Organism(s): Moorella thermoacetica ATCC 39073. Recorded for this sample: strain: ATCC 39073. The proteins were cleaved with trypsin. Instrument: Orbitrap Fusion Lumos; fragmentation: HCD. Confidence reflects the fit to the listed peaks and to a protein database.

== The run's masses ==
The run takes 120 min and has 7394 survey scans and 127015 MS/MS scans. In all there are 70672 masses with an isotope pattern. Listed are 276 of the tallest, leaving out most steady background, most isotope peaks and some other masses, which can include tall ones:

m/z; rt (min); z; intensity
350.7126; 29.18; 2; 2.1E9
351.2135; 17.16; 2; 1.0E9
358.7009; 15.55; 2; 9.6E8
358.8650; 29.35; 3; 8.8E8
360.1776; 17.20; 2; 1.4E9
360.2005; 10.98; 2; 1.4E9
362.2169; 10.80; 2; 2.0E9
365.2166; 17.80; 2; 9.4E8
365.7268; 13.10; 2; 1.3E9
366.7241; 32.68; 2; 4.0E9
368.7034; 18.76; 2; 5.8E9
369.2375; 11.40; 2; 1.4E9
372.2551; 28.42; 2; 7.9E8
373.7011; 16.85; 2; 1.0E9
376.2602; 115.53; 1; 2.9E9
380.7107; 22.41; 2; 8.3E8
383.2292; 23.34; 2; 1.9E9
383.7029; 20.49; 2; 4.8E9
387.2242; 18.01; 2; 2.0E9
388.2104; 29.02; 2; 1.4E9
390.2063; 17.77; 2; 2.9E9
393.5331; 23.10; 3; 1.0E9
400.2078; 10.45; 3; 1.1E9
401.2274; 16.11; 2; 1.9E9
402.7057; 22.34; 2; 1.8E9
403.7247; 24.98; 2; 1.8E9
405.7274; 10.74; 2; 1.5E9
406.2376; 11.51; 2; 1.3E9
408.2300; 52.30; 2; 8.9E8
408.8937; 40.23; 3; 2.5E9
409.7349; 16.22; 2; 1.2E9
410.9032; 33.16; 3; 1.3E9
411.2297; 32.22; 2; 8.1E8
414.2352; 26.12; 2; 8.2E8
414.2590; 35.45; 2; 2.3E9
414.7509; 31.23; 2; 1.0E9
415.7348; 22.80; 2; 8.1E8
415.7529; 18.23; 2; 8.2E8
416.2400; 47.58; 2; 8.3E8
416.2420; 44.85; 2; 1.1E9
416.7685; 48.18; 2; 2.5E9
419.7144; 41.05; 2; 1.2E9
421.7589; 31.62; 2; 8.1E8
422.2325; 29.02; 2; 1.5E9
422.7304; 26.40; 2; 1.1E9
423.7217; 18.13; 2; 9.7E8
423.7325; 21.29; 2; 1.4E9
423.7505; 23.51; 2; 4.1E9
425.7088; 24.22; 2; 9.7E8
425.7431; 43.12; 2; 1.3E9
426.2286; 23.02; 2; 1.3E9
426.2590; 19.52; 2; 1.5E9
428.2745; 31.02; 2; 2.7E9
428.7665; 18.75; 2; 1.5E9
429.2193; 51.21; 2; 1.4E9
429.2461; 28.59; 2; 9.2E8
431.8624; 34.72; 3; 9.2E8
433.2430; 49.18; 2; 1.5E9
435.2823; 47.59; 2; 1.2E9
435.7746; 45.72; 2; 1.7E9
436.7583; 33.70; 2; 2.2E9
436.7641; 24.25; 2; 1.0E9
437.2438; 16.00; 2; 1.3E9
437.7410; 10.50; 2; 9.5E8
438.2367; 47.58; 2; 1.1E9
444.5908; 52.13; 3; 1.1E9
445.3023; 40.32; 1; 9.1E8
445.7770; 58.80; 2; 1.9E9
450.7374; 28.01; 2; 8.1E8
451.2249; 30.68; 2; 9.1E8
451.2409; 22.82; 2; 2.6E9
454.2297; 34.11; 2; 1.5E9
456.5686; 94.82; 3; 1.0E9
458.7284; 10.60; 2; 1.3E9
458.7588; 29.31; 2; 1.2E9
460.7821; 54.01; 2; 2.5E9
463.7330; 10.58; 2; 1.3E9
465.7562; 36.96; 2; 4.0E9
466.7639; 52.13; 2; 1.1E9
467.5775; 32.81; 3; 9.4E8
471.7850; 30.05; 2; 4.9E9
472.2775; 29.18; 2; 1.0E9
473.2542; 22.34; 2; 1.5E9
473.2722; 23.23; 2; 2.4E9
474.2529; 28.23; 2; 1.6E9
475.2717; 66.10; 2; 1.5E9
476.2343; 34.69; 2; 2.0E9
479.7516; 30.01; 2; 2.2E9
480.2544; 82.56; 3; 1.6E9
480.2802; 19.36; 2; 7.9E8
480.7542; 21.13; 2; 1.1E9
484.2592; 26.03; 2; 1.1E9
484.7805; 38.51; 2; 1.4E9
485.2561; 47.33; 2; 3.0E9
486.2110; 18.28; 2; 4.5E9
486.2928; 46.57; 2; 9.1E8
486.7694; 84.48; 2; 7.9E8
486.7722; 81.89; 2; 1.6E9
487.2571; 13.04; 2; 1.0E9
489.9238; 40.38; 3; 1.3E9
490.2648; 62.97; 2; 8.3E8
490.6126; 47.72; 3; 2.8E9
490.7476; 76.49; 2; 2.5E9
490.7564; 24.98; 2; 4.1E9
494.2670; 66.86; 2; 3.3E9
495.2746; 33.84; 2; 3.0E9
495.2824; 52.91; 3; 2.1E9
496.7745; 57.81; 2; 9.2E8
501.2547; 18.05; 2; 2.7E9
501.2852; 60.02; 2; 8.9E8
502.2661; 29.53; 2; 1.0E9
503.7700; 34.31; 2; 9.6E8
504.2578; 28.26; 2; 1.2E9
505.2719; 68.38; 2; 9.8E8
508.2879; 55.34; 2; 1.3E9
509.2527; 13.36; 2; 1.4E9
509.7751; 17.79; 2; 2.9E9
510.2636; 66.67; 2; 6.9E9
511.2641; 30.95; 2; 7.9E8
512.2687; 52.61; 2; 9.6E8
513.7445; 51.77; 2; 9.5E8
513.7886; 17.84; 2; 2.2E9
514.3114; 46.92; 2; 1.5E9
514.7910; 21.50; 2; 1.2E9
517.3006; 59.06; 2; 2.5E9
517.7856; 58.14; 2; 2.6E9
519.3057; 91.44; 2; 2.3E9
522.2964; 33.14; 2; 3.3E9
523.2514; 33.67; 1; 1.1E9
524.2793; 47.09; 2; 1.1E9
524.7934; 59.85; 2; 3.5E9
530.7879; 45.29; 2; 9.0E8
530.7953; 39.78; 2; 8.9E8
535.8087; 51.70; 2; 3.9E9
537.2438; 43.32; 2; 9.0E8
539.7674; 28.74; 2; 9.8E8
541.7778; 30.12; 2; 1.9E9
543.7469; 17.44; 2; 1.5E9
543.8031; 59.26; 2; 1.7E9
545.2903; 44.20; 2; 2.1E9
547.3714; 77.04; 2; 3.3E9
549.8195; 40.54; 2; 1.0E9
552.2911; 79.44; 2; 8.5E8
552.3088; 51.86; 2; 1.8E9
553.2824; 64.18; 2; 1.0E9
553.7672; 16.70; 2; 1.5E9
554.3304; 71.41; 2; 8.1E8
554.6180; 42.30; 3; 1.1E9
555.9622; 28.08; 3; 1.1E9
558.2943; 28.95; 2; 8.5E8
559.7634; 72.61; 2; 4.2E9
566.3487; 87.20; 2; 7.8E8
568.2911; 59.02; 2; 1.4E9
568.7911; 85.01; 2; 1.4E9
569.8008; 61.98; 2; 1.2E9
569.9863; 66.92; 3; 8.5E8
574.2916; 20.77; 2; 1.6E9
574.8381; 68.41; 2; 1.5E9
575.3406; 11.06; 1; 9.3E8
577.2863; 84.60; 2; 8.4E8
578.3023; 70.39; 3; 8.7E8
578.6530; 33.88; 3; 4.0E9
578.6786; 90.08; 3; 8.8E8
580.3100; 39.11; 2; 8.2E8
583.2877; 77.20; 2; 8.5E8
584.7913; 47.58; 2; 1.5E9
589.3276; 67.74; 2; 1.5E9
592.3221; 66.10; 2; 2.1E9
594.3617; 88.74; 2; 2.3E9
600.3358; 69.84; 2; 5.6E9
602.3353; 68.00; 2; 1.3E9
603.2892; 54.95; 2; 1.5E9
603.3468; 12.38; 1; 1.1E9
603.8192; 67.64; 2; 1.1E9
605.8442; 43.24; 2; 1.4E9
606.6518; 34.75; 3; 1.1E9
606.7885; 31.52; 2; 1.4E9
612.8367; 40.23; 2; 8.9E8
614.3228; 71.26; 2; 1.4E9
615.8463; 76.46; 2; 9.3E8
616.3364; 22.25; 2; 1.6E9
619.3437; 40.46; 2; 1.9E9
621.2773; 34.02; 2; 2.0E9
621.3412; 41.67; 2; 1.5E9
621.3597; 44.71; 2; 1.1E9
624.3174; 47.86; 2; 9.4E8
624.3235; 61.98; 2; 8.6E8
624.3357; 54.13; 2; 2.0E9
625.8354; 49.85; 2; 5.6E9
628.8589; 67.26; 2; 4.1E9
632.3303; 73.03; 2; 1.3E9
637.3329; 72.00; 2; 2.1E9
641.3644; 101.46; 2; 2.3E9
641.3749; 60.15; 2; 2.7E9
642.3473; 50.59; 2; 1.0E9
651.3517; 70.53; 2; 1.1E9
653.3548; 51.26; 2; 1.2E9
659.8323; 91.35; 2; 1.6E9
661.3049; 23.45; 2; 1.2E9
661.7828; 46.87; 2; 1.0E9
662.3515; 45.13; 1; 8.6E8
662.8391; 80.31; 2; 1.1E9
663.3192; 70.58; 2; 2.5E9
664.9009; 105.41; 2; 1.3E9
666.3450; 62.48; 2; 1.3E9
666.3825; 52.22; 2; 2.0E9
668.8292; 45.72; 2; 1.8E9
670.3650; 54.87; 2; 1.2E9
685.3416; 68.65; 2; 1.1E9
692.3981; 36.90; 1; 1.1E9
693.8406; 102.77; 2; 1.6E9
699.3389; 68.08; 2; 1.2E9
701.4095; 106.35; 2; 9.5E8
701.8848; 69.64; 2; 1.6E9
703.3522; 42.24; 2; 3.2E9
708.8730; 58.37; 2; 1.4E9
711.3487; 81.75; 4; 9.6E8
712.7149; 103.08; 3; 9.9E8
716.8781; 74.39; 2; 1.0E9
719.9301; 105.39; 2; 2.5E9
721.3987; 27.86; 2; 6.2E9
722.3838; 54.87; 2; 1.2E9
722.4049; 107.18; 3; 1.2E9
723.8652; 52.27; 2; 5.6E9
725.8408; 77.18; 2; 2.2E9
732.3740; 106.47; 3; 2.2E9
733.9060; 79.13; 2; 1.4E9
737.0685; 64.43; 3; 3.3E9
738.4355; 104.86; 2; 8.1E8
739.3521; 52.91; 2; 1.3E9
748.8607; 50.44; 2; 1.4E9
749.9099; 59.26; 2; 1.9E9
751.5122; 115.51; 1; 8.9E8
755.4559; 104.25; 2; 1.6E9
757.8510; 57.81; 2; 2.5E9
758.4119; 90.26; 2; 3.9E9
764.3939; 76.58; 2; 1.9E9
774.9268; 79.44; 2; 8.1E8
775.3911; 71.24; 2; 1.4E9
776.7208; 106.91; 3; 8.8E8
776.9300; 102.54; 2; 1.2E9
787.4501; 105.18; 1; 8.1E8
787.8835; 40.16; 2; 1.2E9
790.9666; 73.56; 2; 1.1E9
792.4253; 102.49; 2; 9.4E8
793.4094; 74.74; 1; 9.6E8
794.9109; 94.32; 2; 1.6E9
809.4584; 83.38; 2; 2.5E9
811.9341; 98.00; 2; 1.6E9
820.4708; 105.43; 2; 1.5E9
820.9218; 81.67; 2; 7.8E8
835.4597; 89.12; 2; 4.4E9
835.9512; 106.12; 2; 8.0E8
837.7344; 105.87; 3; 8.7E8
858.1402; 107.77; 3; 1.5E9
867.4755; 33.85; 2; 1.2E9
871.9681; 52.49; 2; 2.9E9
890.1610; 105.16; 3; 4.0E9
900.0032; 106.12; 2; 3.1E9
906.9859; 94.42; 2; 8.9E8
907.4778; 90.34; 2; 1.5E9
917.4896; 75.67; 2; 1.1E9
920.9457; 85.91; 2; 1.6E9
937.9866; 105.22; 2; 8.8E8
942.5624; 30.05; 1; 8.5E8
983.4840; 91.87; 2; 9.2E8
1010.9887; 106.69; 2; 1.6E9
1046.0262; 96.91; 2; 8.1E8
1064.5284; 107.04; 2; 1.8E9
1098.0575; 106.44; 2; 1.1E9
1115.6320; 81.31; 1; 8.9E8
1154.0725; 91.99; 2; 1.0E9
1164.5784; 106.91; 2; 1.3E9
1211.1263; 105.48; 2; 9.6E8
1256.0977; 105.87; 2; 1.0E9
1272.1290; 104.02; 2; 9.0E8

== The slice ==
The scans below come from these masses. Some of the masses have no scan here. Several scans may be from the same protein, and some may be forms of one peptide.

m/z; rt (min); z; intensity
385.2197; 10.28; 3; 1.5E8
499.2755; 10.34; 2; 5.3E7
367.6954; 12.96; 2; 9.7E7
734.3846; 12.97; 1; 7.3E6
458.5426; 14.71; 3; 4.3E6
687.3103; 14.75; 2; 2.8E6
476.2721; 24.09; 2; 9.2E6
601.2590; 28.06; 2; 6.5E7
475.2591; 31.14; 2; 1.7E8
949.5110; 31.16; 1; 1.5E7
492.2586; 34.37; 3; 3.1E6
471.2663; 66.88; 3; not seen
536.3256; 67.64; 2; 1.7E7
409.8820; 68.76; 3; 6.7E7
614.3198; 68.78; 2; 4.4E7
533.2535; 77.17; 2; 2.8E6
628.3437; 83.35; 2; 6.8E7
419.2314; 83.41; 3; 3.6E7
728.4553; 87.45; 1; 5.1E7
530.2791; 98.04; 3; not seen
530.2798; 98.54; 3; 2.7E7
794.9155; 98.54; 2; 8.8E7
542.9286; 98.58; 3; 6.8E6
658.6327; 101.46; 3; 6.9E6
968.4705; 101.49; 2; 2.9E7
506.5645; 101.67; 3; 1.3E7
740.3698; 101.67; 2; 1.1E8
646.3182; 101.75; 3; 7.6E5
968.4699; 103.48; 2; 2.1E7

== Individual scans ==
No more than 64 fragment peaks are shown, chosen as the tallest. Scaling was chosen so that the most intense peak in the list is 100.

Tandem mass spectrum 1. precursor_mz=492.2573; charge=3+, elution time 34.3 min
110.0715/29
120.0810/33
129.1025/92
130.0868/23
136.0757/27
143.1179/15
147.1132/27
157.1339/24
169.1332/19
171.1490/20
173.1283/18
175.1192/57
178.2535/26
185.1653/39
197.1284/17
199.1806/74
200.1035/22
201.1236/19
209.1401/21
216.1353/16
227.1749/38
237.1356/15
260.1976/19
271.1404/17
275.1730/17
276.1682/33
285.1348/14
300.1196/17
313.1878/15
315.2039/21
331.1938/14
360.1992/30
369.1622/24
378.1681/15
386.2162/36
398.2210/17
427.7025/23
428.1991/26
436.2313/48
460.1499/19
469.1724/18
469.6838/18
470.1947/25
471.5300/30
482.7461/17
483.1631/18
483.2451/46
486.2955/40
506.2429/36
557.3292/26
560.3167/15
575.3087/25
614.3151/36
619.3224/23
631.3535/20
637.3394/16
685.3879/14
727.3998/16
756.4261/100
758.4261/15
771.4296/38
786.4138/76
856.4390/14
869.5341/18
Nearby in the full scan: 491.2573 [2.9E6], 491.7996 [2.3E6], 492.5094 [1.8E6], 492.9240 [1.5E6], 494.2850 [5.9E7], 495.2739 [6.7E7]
Best match: unidentified

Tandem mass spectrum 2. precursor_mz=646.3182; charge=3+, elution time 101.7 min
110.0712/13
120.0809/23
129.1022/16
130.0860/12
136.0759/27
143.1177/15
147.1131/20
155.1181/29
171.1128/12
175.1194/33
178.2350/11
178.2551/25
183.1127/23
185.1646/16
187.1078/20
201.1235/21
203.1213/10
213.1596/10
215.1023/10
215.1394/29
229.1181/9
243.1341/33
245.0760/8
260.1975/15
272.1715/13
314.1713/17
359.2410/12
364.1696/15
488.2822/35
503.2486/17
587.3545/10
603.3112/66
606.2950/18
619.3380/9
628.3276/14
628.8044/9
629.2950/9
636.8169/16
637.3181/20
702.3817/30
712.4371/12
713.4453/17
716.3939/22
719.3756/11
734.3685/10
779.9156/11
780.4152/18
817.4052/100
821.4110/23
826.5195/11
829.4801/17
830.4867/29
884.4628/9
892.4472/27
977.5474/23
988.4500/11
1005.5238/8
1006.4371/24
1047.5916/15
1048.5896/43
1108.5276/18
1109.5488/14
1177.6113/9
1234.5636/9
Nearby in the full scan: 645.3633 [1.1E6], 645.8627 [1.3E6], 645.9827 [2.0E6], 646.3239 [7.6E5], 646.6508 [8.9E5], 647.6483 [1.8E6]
Best match: TPPFYIDDGIDVDEALR at M+1
Confidence in the match: 99%
Source protein: Aspartate--tRNA(Asp/Asn) ligase (aspS, Q2RHW1)
Fragment ions:
- 120.0809: imm. F
- 136.0759: imm. Y
- 171.1128: a2
- 175.1194: y1
- 314.1713: internal-EAL
- 359.2410: y3
- 488.2822: y4
- 603.3112: y5
- 606.2950: b5
- 702.3817: y6
- 719.3756: b6
- 817.4052: y7
- 988.4500: b9-H2O
- 1234.5636: b11

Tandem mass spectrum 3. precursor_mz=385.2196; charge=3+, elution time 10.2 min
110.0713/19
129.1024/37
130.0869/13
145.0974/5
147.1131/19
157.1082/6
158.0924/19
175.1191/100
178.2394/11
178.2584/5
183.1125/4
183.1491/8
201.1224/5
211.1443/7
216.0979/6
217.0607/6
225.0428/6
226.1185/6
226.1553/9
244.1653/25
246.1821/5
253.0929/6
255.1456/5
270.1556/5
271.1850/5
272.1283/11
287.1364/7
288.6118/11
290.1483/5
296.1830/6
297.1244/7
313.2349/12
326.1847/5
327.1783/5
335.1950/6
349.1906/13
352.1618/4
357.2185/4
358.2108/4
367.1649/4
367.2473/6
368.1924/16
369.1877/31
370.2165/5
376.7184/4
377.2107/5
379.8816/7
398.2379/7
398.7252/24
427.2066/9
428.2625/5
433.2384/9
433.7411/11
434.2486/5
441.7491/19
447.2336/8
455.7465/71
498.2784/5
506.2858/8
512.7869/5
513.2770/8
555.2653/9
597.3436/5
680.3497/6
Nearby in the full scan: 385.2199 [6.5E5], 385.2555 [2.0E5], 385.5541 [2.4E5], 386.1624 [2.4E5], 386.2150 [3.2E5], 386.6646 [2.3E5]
Best match: RRPEGTVNPK
Confidence in the match: 95%
Source protein: Aspartate--tRNA(Asp/Asn) ligase (aspS, Q2RHW1)
Fragment ions:
- 129.1024: y1-H2O
- 130.0869: y1-NH3
- 147.1131: y1
- 157.1082: b2(2+)
- 226.1553: y2-H2O
- 244.1653: y2
- 270.1556: b4(2+)
- 296.1830: b2-NH3
- 349.1906: b6(2+)
- 358.2108: y3
- 398.7252: b7(2+)
- 447.2336: b8-NH3(2+)
- 455.7465: b8(2+)
- 680.3497: b6-NH3

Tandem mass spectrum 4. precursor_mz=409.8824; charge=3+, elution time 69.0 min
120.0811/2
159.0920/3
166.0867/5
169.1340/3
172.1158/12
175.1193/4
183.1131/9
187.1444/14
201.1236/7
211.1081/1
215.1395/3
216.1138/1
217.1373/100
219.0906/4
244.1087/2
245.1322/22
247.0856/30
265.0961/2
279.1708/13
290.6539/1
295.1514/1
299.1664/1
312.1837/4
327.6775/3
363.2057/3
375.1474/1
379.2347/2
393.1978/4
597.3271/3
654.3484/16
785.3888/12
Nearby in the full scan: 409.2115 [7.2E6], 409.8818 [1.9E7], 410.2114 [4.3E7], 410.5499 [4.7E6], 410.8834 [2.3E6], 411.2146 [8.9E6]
Best match: EVTLMGWVHR
Confidence in the match: 99%
Source protein: Aspartate--tRNA(Asp/Asn) ligase (aspS, Q2RHW1)
Fragment ions:
- 159.0920: imm. W
- 175.1193: y1
- 201.1236: a2
- 211.1081: b2-H2O
- 290.6539: y4-NH3(2+)
- 295.1514: y2-NH3
- 299.1664: y4(2+)
- 327.6775: y5(2+)
- 375.1474: internal-MGW
- 393.1978: y6(2+)
- 597.3271: y4
- 654.3484: y5
- 785.3888: y6

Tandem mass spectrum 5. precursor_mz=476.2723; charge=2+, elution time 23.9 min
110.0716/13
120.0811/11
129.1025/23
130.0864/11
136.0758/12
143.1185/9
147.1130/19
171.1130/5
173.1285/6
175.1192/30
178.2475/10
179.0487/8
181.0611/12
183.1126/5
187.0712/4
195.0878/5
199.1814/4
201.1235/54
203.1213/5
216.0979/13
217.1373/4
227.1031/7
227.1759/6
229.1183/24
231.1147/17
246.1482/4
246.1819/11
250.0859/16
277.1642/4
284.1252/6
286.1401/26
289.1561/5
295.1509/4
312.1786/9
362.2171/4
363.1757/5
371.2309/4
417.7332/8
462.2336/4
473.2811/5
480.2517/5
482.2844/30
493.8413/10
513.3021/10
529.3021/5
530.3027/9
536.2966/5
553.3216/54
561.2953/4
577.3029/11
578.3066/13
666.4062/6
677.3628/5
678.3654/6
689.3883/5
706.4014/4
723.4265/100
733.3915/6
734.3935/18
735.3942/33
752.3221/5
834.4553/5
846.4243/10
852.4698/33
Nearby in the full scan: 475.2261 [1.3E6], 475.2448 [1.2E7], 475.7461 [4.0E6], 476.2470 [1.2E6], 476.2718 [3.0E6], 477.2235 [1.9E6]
Best match: VEGLAGLHR
Confidence in the match: 50%
Lower-ranked matches: VEGIAGLHR, 50%
These differ only by I and L, which have the same mass.
Source protein: Aspartate--tRNA(Asp/Asn) ligase (aspS, Q2RHW1)
Fragment ions for the first candidate:
- 110.0716: imm. H
- 143.1185: internal-GL-CO
- 171.1130: internal-GL
- 175.1192: y1
- 187.0712: internal-EG
- 201.1235: a2
- 229.1183: b2
- 277.1642: y5(2+)
- 286.1401: b3
- 295.1509: y2-NH3
- 312.1786: y2
- 362.2171: y7(2+)
- 417.7332: y8-H2O(2+)
- 482.2844: y4
- 536.2966: y5-NH3
- 553.3216: y5
- 666.4062: y6
- 706.4014: y7-NH3
- 723.4265: y7
- 834.4553: y8-H2O
- 852.4698: y8

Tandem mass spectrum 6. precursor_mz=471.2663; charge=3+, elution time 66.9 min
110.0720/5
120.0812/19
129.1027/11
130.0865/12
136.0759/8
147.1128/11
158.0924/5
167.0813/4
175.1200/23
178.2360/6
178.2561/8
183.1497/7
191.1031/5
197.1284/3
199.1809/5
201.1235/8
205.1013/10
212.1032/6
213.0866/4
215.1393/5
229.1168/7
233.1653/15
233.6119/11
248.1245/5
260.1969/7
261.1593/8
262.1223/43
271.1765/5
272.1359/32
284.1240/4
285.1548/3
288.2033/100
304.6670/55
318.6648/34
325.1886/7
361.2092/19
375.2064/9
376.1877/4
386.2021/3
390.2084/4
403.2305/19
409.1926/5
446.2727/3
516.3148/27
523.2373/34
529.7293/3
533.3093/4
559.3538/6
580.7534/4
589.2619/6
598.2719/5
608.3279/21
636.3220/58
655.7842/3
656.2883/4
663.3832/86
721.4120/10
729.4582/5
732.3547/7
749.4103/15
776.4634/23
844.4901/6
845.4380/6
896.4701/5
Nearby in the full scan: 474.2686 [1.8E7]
Best match: RDHGGLIFIDLR
Confidence in the match: 99%
Source protein: Aspartate--tRNA(Asp/Asn) ligase (aspS, Q2RHW1)
Fragment ions:
- 110.0720: imm. H
- 120.0812: imm. F
- 158.0924: y1-NH3
- 175.1200: y1
- 201.1235: internal-ID-CO
- 205.1013: b3(2+)
- 229.1168: internal-ID
- 233.1653: internal-IF-CO
- 233.6119: b4(2+)
- 261.1593: internal-IF
- 262.1223: b5(2+)
- 271.1765: y2-NH3
- 272.1359: b2
- 288.2033: y2
- 318.6648: b6(2+)
- 375.2064: b7(2+)
- 376.1877: internal-FID
- 386.2021: y3-NH3
- 403.2305: y3
- 409.1926: b3
- 516.3148: y4
- 523.2373: b5
- 608.3279: a6
- 636.3220: b6
- 663.3832: y5
- 721.4120: a7
- 749.4103: b7
- 776.4634: y6
- 896.4701: b8

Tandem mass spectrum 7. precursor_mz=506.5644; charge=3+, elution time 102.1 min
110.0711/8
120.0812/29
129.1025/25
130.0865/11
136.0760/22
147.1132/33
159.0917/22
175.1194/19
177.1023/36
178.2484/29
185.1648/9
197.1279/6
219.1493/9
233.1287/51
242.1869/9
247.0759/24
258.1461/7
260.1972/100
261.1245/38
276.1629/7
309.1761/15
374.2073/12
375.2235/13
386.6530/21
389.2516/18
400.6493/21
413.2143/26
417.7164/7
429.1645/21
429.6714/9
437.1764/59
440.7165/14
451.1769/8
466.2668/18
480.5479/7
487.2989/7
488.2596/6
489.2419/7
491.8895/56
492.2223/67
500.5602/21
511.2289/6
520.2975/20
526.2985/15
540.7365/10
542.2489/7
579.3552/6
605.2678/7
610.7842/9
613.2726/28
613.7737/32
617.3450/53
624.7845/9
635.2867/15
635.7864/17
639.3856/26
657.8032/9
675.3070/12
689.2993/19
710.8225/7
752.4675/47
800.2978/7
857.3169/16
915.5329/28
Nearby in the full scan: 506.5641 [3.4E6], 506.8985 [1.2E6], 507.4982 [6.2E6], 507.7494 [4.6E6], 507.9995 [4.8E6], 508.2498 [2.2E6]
Best match: GFWEIETPMLTR, carrying a calcium ion in place of two protons (+37.947 Da) at an undetermined site
Confidence in the match: 75%
Source protein: Aspartate--tRNA(Asp/Asn) ligase (aspS, Q2RHW1), if the peptide is right
Fragment ions:
- 120.0812: imm. F
- 159.0917: imm. W
- 175.1194: y1
- 177.1023: a2
- 309.1761: y5(2+)
- 389.2516: y3
- 500.5602: prec-H2O(3+)
- 520.2975: y4
- 617.3450: y5
- 800.2978: b6

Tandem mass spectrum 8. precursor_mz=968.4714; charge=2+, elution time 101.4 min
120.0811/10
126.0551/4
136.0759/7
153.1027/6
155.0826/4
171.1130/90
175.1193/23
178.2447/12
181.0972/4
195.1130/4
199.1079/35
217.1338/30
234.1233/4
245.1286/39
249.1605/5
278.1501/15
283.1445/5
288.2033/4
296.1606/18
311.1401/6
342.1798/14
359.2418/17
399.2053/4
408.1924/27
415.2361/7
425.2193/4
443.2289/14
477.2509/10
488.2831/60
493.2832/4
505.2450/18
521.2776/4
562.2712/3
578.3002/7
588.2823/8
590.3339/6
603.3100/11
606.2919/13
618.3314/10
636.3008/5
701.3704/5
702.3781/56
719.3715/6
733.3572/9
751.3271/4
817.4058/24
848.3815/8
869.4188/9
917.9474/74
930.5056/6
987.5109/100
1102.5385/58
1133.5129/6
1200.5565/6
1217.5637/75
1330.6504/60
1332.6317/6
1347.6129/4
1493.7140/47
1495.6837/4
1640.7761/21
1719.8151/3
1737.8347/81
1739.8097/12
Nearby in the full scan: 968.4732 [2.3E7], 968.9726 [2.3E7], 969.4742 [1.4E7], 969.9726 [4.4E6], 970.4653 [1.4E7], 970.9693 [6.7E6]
Best match: TPPFYIDDGIDVDEALR
Confidence in the match: 99%
Source protein: Aspartate--tRNA(Asp/Asn) ligase (aspS, Q2RHW1)
Fragment ions:
- 120.0811: imm. F
- 136.0759: imm. Y
- 171.1130: a2
- 175.1193: y1
- 181.0972: b2-H2O
- 195.1130: internal-PP
- 199.1079: b2
- 217.1338: internal-PF-CO
- 245.1286: internal-PF
- 278.1501: b3-H2O
- 283.1445: internal-FY-CO
- 288.2033: y2
- 296.1606: b3
- 311.1401: internal-FY
- 342.1798: internal-PPF
- 359.2418: y3
- 408.1924: internal-PFY
- 415.2361: a4
- 425.2193: b4-H2O
- 443.2289: b4
- 488.2831: y4
- 505.2450: internal-PPFY
- 521.2776: internal-PFYI
- 578.3002: a5
- 588.2823: b5-H2O
- 603.3100: y5
- 606.2919: b5
- 618.3314: internal-PPFYI
- 636.3008: internal-PFYID
- 701.3704: b6-H2O
- 702.3781: y6
- 719.3715: b6
- 733.3572: internal-PPFYID
- 751.3271: internal-PFYIDD
- 817.4058: y7
- 869.4188: y15(2+)
- 917.9474: y16(2+)
- 987.5109: y9
- 1102.5385: y10
- 1217.5637: y11
- 1330.6504: y12
- 1493.7140: y13
- 1640.7761: y14
- 1719.8151: y15-H2O
- 1737.8347: y15

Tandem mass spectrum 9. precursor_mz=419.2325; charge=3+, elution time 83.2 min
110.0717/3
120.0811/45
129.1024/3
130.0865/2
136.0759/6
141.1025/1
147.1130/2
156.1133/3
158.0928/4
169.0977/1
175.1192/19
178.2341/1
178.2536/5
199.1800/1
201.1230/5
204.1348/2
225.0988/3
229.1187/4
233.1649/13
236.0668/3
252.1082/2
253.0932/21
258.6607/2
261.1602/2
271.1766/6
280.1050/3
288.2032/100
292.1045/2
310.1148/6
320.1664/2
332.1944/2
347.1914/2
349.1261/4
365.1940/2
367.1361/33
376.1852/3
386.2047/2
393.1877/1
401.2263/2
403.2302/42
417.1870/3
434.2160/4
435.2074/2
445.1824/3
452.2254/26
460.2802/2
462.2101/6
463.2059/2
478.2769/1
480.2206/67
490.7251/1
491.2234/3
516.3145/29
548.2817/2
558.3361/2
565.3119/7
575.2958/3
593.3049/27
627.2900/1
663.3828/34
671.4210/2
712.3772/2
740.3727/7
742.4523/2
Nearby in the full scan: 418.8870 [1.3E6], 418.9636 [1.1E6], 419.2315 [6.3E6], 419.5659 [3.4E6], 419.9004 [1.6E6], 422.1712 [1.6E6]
Compared with scan 6, the neutral mass is about 156.10 Da lighter. Recurring here: scan 6's y1, y2, y3, y4 and y5. Shifted by that mass: that scan's b3 to 253.0932 (b2 here), b5 to 367.1361 (b4 here), b6 to 480.2206 (b5 here), b7 to 593.3049 (b6 here), b8 to 740.3727 (b7 here).
Best match: DHGGLIFIDLR
Confidence in the match: 99%
Source protein: Aspartate--tRNA(Asp/Asn) ligase (aspS, Q2RHW1)
Fragment ions:
- 110.0717: imm. H
- 120.0811: imm. F
- 158.0928: y1-NH3
- 175.1192: y1
- 201.1230: internal-ID-CO
- 225.0988: a2
- 229.1187: internal-ID
- 233.1649: internal-IF-CO
- 252.1082: internal-HGG
- 253.0932: b2
- 258.6607: y4(2+)
- 261.1602: internal-IF
- 271.1766: y2-NH3
- 288.2032: y2
- 292.1045: b3-H2O
- 310.1148: b3
- 332.1944: y5(2+)
- 349.1261: b4-H2O
- 365.1940: internal-HGGL
- 367.1361: b4
- 376.1852: internal-FID
- 386.2047: y3-NH3
- 403.2302: y3
- 452.2254: a5
- 462.2101: b5-H2O
- 480.2206: b5
- 516.3145: y4
- 565.3119: a6
- 575.2958: b6-H2O
- 593.3049: b6
- 663.3828: y5
- 712.3772: a7
- 740.3727: b7

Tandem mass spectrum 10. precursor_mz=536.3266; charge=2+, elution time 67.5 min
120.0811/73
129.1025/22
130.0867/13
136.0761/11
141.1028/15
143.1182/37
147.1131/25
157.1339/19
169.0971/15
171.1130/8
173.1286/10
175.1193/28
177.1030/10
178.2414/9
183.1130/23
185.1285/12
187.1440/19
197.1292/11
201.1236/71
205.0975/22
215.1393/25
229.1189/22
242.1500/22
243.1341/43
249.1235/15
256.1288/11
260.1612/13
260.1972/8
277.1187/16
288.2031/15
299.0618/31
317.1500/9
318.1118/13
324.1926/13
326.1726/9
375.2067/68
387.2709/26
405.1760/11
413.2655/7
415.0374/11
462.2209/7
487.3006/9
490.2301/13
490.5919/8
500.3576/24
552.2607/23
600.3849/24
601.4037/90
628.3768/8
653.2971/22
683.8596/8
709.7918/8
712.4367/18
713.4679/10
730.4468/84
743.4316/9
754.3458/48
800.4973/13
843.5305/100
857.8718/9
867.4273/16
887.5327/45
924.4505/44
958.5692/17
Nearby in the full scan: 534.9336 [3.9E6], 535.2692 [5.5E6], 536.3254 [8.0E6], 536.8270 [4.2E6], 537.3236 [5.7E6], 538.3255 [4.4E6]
Best match: LASSLLQLAR
Confidence in the match: 90%
Lower-ranked matches: EVLETIVLR, 5%
The evidence is split between these peptides.
Source protein: Transcriptional regulator, Crp/Fnr family (Moth_0824, Q2RK98)
Fragment ions for the first candidate:
- 157.1339: a2
- 175.1193: y1
- 185.1285: b2
- 487.3006: y4
- 600.3849: y5
- 713.4679: y6
- 800.4973: y7
- 887.5327: y8
- 958.5692: y9
Apparently also in the isolation window: FGLTYDPMK [z=2] - y1 147.1131, b2 205.0975, y3 375.2067, y4 490.2301, y5 653.2971, y6 754.3458, y7 867.4273, y8 924.4505

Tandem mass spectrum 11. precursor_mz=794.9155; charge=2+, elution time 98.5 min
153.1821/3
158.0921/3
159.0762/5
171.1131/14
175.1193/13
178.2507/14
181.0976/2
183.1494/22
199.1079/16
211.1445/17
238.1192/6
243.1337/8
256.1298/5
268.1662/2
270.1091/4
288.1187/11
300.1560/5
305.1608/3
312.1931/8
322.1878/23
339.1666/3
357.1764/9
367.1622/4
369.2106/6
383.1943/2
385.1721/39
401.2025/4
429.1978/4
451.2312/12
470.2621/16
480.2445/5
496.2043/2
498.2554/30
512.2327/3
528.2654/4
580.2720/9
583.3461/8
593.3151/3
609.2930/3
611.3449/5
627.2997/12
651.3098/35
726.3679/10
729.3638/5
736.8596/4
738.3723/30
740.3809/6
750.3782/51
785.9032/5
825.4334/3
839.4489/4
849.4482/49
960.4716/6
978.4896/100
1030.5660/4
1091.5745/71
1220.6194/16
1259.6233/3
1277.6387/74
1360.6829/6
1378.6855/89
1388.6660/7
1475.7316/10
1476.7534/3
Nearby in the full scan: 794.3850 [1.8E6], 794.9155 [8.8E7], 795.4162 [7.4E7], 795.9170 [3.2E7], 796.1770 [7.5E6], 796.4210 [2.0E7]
Best match: LPTGEIEVVAEEFR
Confidence in the match: 99%
Source protein: Aspartate--tRNA(Asp/Asn) ligase (aspS, Q2RHW1)
Fragment ions:
- 158.0921: y1-NH3
- 159.0762: internal-TG
- 171.1131: internal-VA
- 175.1193: y1
- 181.0976: internal-PT-H2O
- 183.1494: a2
- 199.1079: internal-PT
- 211.1445: b2
- 238.1192: internal-PTG-H2O
- 243.1337: internal-EI
- 256.1298: internal-PTG
- 270.1091: internal-TGE-H2O
- 288.1187: internal-TGE
- 300.1560: internal-GEI
- 305.1608: y2-NH3
- 312.1931: b3
- 322.1878: y2
- 369.2106: b4
- 385.1721: internal-PTGE
- 401.2025: internal-TGEI
- 429.1978: internal-GEIE
- 451.2312: y3
- 470.2621: a5
- 480.2445: b5-H2O
- 498.2554: b5
- 580.2720: y4
- 583.3461: a6
- 611.3449: b6
- 627.2997: internal-PTGEIE
- 651.3098: y5
- 729.3638: y13-H2O(2+)
- 738.3723: y13(2+)
- 740.3809: b7
- 750.3782: y6
- 785.9032: prec-H2O(2+)
- 839.4489: b8
- 849.4482: y7
- 960.4716: y8-H2O
- 978.4896: y8
- 1091.5745: y9
- 1220.6194: y10
- 1259.6233: y11-H2O
- 1277.6387: y11
- 1360.6829: y12-H2O
- 1378.6855: y12
- 1475.7316: y13

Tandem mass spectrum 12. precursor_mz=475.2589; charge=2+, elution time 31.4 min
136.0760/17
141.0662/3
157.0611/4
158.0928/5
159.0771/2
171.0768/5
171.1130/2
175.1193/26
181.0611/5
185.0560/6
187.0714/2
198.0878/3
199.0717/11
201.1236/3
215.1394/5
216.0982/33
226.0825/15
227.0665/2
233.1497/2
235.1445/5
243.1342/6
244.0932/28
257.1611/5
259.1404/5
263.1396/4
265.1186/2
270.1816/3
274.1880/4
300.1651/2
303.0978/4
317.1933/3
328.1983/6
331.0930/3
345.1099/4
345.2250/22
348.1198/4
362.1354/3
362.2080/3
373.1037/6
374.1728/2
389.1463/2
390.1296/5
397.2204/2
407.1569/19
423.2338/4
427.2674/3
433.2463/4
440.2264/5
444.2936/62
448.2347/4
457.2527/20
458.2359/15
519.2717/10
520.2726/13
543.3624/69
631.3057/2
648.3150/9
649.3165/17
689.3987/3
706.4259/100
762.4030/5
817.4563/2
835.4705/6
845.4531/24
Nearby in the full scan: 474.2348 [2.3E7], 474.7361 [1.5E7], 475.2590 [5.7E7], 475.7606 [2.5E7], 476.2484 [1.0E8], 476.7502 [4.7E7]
Best match: NEYVVAVR
Confidence in the match: 99%
Source protein: Aspartate--tRNA(Asp/Asn) ligase (aspS, Q2RHW1)
Fragment ions:
- 136.0760: imm. Y
- 158.0928: y1-NH3
- 171.1130: internal-VA
- 175.1193: y1
- 216.0982: a2
- 226.0825: b2-H2O
- 227.0665: b2-NH3
- 235.1445: internal-YV-CO
- 244.0932: b2
- 257.1611: y2-NH3
- 263.1396: internal-YV
- 270.1816: internal-VVA
- 274.1880: y2
- 328.1983: y3-NH3
- 345.2250: y3
- 362.2080: internal-YVV
- 389.1463: b3-H2O
- 390.1296: b3-NH3
- 407.1569: b3
- 427.2674: y4-NH3
- 433.2463: internal-YVVA
- 444.2936: y4
- 543.3624: y5
- 689.3987: y6-NH3
- 706.4259: y6
- 817.4563: y7-H2O
- 835.4705: y7
Apparently also in the isolation window: ADIEAMAAR [z=2] - b2 187.0714, y3 317.1933, y4 448.2347, y5 519.2717, y6 648.3150

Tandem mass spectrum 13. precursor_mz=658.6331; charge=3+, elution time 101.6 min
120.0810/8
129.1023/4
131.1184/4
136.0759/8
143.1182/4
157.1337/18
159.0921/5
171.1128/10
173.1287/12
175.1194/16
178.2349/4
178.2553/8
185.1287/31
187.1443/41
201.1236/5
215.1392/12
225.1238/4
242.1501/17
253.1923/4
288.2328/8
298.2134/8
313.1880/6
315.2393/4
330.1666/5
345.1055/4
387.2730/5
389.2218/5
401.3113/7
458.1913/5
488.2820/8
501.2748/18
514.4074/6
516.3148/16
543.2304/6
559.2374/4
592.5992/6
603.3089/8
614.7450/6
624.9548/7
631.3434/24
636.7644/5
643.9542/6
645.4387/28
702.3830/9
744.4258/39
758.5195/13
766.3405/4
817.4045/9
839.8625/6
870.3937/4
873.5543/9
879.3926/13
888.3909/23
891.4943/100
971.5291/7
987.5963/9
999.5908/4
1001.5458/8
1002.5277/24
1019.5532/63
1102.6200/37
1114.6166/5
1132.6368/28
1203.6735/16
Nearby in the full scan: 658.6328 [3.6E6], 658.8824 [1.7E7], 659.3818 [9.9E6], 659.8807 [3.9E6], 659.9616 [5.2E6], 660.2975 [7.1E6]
Best match: TPPFYIDDGIDVDEALR with a calcium ion in place of two protons (+37.947 Da) (unlocalised)
Confidence in the match: 40%
Source protein: Aspartate--tRNA(Asp/Asn) ligase (aspS, Q2RHW1), if the peptide is right
Fragment ions:
- 120.0810: imm. F
- 136.0759: imm. Y
- 171.1128: a2
- 175.1194: y1
- 488.2820: y4
- 592.5992: y15(3+)
- 603.3089: y5
- 702.3830: y6
- 766.3405: y13(2+)
- 817.4045: y7
- 839.8625: y14(2+)
- 879.3926: y15-H2O(2+)
- 888.3909: y15(2+)

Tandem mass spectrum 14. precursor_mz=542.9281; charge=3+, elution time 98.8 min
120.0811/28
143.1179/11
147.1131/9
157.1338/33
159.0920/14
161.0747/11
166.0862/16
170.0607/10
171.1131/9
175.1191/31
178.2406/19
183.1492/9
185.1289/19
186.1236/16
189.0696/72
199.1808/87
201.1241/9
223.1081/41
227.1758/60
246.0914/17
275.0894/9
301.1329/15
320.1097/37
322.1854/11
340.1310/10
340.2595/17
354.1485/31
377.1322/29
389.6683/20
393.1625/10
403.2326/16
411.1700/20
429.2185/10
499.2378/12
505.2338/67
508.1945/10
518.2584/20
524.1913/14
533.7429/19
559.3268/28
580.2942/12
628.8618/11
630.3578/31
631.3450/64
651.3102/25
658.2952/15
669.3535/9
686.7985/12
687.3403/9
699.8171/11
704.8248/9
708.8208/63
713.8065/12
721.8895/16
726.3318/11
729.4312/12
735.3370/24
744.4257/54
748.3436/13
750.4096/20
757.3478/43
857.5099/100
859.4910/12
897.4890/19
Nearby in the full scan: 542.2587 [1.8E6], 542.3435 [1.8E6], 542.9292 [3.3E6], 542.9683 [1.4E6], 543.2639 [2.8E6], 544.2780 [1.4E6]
Best match: LPTGEIEVVAEEFR + a calcium ion in place of two protons (+37.947 Da) (site open)
Confidence in the match: 40%
Source protein: Aspartate--tRNA(Asp/Asn) ligase (aspS, Q2RHW1), if the peptide is right
Fragment ions:
- 120.0811: imm. F
- 175.1191: y1
- 183.1492: a2
- 322.1854: y2
- 505.2338: y13(3+)
- 651.3102: y5
- 658.2952: y11(2+)
- 699.8171: y12-H2O(2+)
- 708.8208: y12(2+)
- 748.3436: y13-H2O(2+)
- 757.3478: y13(2+)

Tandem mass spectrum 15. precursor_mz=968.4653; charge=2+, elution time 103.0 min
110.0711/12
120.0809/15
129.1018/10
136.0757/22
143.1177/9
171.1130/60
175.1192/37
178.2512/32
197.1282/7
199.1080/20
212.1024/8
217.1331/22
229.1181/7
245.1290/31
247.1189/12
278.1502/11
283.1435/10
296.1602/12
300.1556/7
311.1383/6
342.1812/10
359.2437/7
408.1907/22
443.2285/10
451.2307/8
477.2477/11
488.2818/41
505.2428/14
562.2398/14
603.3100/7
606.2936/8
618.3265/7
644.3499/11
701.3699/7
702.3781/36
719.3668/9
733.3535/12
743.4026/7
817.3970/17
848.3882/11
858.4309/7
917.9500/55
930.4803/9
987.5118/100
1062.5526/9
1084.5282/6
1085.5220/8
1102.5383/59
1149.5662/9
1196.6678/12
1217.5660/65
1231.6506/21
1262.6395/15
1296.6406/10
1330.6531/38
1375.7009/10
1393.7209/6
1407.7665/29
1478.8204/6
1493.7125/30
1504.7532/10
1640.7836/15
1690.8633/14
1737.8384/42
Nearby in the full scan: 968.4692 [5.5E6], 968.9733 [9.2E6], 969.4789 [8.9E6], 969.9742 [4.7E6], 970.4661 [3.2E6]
Same precursor as scan 8, but 2 min later. Recurring here: that scan's y9, y10, y11, y12, y13, y14, y15 and y16(2+).
Best match: TPPFYIDDGIDVDEALR
Confidence in the match: 90%
Source protein: Aspartate--tRNA(Asp/Asn) ligase (aspS, Q2RHW1)
Fragment ions:
- 120.0809: imm. F
- 136.0757: imm. Y
- 171.1130: a2
- 175.1192: y1
- 199.1080: b2
- 217.1331: internal-PF-CO
- 229.1181: internal-ID
- 245.1290: internal-PF
- 278.1502: b3-H2O
- 283.1435: internal-FY-CO
- 296.1602: b3
- 311.1383: internal-FY
- 342.1812: internal-PPF
- 359.2437: y3
- 408.1907: internal-PFY
- 443.2285: b4
- 488.2818: y4
- 505.2428: internal-PPFY
- 603.3100: y5
- 606.2936: b5
- 618.3265: internal-PPFYI
- 701.3699: b6-H2O
- 702.3781: y6
- 733.3535: internal-PPFYID
- 817.3970: y7
- 917.9500: y16(2+)
- 930.4803: y8
- 987.5118: y9
- 1084.5282: y10-H2O
- 1085.5220: y10-NH3
- 1102.5383: y10
- 1217.5660: y11
- 1330.6531: y12
- 1493.7125: y13
- 1640.7836: y14
- 1737.8384: y15

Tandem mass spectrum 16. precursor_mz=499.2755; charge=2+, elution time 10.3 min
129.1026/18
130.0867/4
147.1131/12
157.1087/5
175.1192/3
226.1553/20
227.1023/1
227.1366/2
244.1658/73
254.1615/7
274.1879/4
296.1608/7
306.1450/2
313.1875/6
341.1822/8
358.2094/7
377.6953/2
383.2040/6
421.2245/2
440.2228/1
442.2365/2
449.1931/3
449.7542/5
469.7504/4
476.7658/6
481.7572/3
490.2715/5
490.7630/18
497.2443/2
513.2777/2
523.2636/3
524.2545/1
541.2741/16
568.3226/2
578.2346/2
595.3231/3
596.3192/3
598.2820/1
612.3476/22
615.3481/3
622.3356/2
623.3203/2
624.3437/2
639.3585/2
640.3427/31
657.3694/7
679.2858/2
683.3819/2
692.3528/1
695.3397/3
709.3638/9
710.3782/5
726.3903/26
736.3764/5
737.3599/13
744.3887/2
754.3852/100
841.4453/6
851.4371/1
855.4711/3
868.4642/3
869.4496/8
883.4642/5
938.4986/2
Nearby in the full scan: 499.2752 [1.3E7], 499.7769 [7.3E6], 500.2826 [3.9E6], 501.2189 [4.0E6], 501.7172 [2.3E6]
Relative to scan 3, this peptide measures about 156.10 Da lighter. The peaks in common include that scan's y1, y2 and y3. Moved by the same mass, divided by the ion's charge: scan 3's b8(2+) to 377.6953 (b7(2+) here).
Best match: RPEGTVNPK
Confidence in the match: 99%
Source protein: Aspartate--tRNA(Asp/Asn) ligase (aspS, Q2RHW1)
Fragment ions:
- 129.1026: y1-H2O
- 130.0867: y1-NH3
- 147.1131: y1
- 226.1553: y2-H2O
- 227.1023: internal-PE
- 227.1366: y2-NH3
- 244.1658: y2
- 254.1615: b2
- 341.1822: y3-NH3
- 358.2094: y3
- 377.6953: b7(2+)
- 383.2040: b3
- 421.2245: y8(2+)
- 440.2228: b4
- 490.2715: prec-H2O(2+)
- 490.7630: prec-NH3(2+)
- 513.2777: a5
- 523.2636: b5-H2O
- 541.2741: b5
- 598.2820: internal-PEGTVN
- 612.3476: a6
- 615.3481: y6
- 622.3356: b6-H2O
- 623.3203: b6-NH3
- 640.3427: b6
- 726.3903: a7
- 736.3764: b7-H2O
- 737.3599: b7-NH3
- 744.3887: y7
- 754.3852: b7
- 841.4453: y8
- 851.4371: b8

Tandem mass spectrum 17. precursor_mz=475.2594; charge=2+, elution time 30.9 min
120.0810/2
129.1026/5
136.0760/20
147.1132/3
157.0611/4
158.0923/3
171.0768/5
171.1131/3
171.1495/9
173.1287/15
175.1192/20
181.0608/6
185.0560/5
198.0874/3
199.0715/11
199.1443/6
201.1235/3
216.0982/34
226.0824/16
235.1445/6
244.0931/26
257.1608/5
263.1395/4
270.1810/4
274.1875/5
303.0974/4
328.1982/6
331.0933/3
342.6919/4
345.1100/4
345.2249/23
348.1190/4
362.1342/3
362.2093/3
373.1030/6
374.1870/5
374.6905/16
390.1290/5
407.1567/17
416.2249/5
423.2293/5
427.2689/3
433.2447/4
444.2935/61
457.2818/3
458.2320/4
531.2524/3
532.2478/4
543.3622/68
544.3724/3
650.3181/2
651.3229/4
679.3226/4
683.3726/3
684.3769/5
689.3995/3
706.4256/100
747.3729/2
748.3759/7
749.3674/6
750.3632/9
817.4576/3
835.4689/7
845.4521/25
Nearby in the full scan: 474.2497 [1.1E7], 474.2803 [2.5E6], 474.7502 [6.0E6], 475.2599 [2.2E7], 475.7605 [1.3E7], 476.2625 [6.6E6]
Same precursor as scan 12 and at about the same time. Shared peaks include scan 12's b3, y1, y2, y3, y4, y5, y6 and y7.
Best match: NEYVVAVR
Confidence in the match: 99%
Source protein: Aspartate--tRNA(Asp/Asn) ligase (aspS, Q2RHW1)
Fragment ions:
- 136.0760: imm. Y
- 158.0923: y1-NH3
- 171.1131: internal-VA
- 171.1495: internal-VV-CO
- 175.1192: y1
- 199.1443: internal-VV
- 216.0982: a2
- 226.0824: b2-H2O
- 235.1445: internal-YV-CO
- 244.0931: b2
- 257.1608: y2-NH3
- 263.1395: internal-YV
- 270.1810: internal-VVA
- 274.1875: y2
- 328.1982: y3-NH3
- 345.2249: y3
- 362.2093: internal-YVV
- 390.1290: b3-NH3
- 407.1567: b3
- 427.2689: y4-NH3
- 433.2447: internal-YVVA
- 444.2935: y4
- 543.3622: y5
- 689.3995: y6-NH3
- 706.4256: y6
- 817.4576: y7-H2O
- 835.4689: y7

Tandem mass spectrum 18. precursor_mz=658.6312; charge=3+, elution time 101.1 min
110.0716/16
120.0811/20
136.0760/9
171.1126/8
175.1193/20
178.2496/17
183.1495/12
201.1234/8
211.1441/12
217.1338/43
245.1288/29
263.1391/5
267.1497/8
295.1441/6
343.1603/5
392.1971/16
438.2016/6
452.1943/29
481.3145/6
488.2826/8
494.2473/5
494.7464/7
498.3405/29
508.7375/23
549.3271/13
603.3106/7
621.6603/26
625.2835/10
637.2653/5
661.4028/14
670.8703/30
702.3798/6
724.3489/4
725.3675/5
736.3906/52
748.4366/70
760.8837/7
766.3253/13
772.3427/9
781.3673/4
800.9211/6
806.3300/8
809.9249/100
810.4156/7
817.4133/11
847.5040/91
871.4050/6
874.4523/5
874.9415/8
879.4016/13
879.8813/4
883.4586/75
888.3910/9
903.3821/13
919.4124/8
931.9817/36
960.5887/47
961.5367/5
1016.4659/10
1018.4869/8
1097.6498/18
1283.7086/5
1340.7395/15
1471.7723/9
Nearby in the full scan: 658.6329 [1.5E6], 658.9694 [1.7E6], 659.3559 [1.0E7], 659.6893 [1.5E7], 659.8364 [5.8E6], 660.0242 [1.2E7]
Best match: TPPFYIDDGIDVDEALR plus a calcium ion in place of two protons (+37.947 Da), site not determined
Confidence in the match: 40%
Source protein: Aspartate--tRNA(Asp/Asn) ligase (aspS, Q2RHW1), if the peptide is right
Fragment ions:
- 120.0811: imm. F
- 136.0760: imm. Y
- 171.1126: a2
- 175.1193: y1
- 488.2826: y4
- 603.3106: y5
- 702.3798: y6
- 766.3253: y13(2+)
- 817.4133: y7
- 879.8813: y15-NH3(2+)
- 888.3910: y15(2+)

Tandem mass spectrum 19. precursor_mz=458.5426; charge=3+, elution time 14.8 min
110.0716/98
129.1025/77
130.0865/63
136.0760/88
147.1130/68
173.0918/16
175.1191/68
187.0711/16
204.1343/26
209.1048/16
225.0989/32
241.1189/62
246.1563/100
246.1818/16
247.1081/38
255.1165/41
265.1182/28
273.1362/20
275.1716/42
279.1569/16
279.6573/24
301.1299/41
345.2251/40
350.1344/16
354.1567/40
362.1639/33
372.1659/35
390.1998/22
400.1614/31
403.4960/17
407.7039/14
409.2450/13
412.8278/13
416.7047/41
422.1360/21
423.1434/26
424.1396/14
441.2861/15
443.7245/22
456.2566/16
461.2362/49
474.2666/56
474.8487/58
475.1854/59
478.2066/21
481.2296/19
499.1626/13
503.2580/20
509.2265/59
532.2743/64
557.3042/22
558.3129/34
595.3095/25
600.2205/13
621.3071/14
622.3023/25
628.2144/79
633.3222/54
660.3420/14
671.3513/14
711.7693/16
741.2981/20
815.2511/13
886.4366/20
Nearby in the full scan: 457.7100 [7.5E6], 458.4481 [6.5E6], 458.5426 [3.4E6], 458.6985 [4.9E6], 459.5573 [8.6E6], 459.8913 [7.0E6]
Best match: SHGC[Carbamidomethyl]GELTAADAGK
Confidence in the match: 99%
Source protein: Aspartate--tRNA(Asp/Asn) ligase (aspS, Q2RHW1)
Fragment ions:
- 110.0716: imm. H
- 129.1025: y1-H2O
- 130.0865: y1-NH3
- 147.1130: y1
- 204.1343: y2
- 225.0989: b2
- 275.1716: y3
- 390.1998: y4
- 424.1396: b4-H2O
- 461.2362: y5
- 532.2743: y6
- 600.2205: a6
- 628.2144: b6
- 633.3222: y7
- 741.2981: b7

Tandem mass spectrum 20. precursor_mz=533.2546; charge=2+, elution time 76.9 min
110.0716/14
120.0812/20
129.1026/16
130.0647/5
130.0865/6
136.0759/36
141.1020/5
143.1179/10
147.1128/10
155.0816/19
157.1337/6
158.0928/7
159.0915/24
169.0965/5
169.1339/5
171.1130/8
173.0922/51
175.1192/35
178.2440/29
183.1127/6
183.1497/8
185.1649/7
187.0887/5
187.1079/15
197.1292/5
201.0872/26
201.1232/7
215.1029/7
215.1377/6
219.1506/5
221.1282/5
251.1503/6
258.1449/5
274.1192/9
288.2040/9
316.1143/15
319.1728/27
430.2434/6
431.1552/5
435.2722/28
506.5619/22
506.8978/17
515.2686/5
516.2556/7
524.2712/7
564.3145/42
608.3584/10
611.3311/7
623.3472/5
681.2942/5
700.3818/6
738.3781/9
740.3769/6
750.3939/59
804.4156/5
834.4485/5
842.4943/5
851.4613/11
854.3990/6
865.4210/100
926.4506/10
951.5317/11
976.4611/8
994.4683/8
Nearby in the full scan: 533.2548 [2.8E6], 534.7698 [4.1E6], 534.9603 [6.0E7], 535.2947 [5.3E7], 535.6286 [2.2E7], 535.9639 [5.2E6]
Best match: AEDWEFLR
Confidence in the match: 99%
Source protein: Transcriptional regulator, Crp/Fnr family (Moth_0824, Q2RK98)
Fragment ions:
- 120.0812: imm. F
- 158.0928: y1-NH3
- 159.0915: imm. W
- 173.0922: a2
- 175.1192: y1
- 201.0872: b2
- 288.2040: y2
- 316.1143: b3
- 431.1552: internal-EDW
- 435.2722: y3
- 564.3145: y4
- 750.3939: y5
- 865.4210: y6
- 976.4611: y7-H2O
- 994.4683: y7

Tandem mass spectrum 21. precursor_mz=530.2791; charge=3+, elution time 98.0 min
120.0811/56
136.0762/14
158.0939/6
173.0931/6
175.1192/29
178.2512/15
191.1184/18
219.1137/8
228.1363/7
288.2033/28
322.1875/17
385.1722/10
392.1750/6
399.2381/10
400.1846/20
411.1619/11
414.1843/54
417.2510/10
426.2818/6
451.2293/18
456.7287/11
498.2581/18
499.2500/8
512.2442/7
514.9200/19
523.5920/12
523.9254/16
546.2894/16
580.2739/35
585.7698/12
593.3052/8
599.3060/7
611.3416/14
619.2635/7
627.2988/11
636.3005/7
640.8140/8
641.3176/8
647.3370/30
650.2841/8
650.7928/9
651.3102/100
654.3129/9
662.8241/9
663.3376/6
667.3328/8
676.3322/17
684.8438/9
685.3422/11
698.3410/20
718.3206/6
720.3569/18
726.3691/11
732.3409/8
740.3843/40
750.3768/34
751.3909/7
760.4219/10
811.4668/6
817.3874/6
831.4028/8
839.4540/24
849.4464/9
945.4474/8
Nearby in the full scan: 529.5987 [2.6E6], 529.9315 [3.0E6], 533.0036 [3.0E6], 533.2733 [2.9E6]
Same neutral mass as scan 11, in a different charge state. Recurring here: scan 11's b8, y1, y2, y3, y4, y5, y6 and y7.
Best match: LPTGEIEVVAEEFR
Confidence in the match: 99%
Source protein: Aspartate--tRNA(Asp/Asn) ligase (aspS, Q2RHW1)
Fragment ions:
- 120.0811: imm. F
- 158.0939: y1-NH3
- 175.1192: y1
- 322.1875: y2
- 385.1722: internal-PTGE
- 451.2293: y3
- 498.2581: b5
- 546.2894: y9(2+)
- 580.2739: y4
- 611.3416: b6
- 627.2988: internal-PTGEIE
- 651.3102: y5
- 740.3843: b7
- 750.3768: y6
- 839.4540: b8
- 849.4464: y7

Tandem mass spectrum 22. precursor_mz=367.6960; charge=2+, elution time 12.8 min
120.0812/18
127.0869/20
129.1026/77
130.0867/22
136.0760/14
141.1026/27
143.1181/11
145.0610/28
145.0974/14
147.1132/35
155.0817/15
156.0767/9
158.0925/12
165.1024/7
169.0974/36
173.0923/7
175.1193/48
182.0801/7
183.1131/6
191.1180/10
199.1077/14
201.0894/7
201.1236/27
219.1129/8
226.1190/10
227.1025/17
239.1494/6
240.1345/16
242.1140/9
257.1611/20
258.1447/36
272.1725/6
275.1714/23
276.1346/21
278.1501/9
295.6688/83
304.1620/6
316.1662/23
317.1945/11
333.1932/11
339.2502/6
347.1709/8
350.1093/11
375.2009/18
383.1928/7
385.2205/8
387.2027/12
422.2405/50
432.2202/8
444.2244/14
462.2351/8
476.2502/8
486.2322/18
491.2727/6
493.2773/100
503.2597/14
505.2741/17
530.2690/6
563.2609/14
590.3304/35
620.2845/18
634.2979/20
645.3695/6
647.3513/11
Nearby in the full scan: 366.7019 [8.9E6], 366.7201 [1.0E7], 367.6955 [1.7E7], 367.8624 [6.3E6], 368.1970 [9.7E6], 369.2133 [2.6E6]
Best match: SGPAFQK
Confidence in the match: 99%
Source protein: Aspartate--tRNA(Asp/Asn) ligase (aspS, Q2RHW1)
Fragment ions:
- 120.0812: imm. F
- 129.1026: y1-H2O
- 130.0867: y1-NH3
- 145.0610: b2
- 147.1132: y1
- 226.1190: internal-GPA
- 242.1140: b3
- 257.1611: y2-H2O
- 258.1447: y2-NH3
- 275.1714: y2
- 295.6688: y5(2+)
- 316.1662: internal-PAF
- 347.1709: internal-AFQ
- 422.2405: y3
- 444.2244: internal-PAFQ
- 476.2502: y4-NH3
- 493.2773: y4
- 590.3304: y5
- 647.3513: y6

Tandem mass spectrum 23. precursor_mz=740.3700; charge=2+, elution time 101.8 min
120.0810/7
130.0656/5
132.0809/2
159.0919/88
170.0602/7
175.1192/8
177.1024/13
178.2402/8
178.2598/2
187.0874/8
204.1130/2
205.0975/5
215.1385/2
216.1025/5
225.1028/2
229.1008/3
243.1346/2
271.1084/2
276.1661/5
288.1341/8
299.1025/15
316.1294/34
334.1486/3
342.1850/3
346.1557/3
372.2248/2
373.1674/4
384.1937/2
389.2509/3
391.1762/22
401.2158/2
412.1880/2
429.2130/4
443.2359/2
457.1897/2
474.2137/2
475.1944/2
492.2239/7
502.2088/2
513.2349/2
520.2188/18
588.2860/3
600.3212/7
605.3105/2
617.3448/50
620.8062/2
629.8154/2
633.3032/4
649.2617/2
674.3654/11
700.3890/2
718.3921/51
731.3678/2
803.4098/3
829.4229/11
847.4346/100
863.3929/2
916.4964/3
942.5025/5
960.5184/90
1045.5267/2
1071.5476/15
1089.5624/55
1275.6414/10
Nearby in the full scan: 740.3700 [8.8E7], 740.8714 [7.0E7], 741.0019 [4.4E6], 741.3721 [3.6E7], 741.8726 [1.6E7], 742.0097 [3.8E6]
Best match: GFWEIETPMLTR
Confidence in the match: 99%
Source protein: Aspartate--tRNA(Asp/Asn) ligase (aspS, Q2RHW1)
Fragment ions:
- 120.0810: imm. F
- 159.0919: imm. W
- 175.1192: y1
- 177.1024: a2
- 187.0874: b2-H2O
- 205.0975: b2
- 215.1385: internal-LT
- 229.1008: internal-PM
- 243.1346: internal-EI
- 276.1661: y2
- 288.1341: internal-WE-CO
- 316.1294: internal-WE
- 342.1850: internal-PML
- 372.2248: y3-NH3
- 373.1674: b3-H2O
- 389.2509: y3
- 391.1762: b3
- 429.2130: internal-WEI
- 443.2359: internal-TPML
- 492.2239: a4
- 502.2088: b4-H2O
- 520.2188: b4
- 600.3212: y5-NH3
- 605.3105: a5
- 617.3448: y5
- 629.8154: y10-NH3(2+)
- 633.3032: b5
- 718.3921: y6
- 731.3678: prec-H2O(2+)
- 829.4229: y7-H2O
- 847.4346: y7
- 863.3929: b7
- 942.5025: y8-H2O
- 960.5184: y8
- 1071.5476: y9-H2O
- 1089.5624: y9
- 1275.6414: y10

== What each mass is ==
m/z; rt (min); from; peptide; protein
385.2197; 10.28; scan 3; RRPEGTVNPK; aspS
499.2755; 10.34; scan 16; RPEGTVNPK; aspS
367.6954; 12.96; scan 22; SGPAFQK; aspS
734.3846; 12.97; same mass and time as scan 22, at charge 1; SGPAFQK; aspS
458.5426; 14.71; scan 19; SHGC[Carbamidomethyl]GELTAADAGK; aspS
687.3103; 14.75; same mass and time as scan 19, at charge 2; SHGC[Carbamidomethyl]GELTAADAGK; aspS
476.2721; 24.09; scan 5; VEGLAGLHR (I or L uncertain); aspS
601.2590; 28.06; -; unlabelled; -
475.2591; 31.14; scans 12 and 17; NEYVVAVR; aspS
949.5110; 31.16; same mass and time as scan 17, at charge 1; NEYVVAVR; aspS
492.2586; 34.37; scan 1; unlabelled; -
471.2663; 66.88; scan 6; RDHGGLIFIDLR; aspS
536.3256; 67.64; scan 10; LASSLLQLAR; Transcriptional regulator, Crp/Fnr family (Q2RK98)
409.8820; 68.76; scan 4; EVTLMGWVHR; aspS
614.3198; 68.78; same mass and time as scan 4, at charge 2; EVTLMGWVHR; aspS
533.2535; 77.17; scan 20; AEDWEFLR; Transcriptional regulator, Crp/Fnr family (Q2RK98)
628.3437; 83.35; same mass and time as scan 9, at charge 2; DHGGLIFIDLR; aspS
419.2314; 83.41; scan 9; DHGGLIFIDLR; aspS
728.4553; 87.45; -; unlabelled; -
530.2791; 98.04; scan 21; LPTGEIEVVAEEFR; aspS
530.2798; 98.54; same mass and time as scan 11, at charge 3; LPTGEIEVVAEEFR; aspS
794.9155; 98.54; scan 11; LPTGEIEVVAEEFR; aspS
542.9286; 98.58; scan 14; LPTGEIEVVAEEFR with a calcium ion in place of two protons (+37.947 Da); the site is not settled (only a guess); aspS, if the peptide is right
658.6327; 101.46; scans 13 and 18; TPPFYIDDGIDVDEALR with a calcium ion in place of two protons (+37.947 Da); the site is not settled (only a guess); aspS, if the peptide is right
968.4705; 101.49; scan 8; TPPFYIDDGIDVDEALR; aspS
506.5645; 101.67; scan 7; GFWEIETPMLTR plus a calcium ion in place of two protons (+37.947 Da), site not determined (uncertain); aspS, if the peptide is right
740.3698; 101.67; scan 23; GFWEIETPMLTR; aspS
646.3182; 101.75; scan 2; TPPFYIDDGIDVDEALR at M+1; aspS
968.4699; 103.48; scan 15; TPPFYIDDGIDVDEALR; aspS

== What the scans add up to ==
- Scans 2, 3, 4, 5, 6, 8, 9, 11, 12, 15, 16, 17, 19, 21, 22 and 23: 12 peptides of Aspartate--tRNA(Asp/Asn) ligase (aspS, Q2RHW1). These scans cover residues 4-36, 38-49, 63-69, 75-82, 87-110, 117-133 and 168-179 of its 600 residues. Scans 7, 13, 14 and 18 may belong here too.
- Scans 10 and 20: 2 peptides of Transcriptional regulator, Crp/Fnr family (Moth_0824, Q2RK98). These scans cover residues 2-9 and 153-162 of its 225 residues.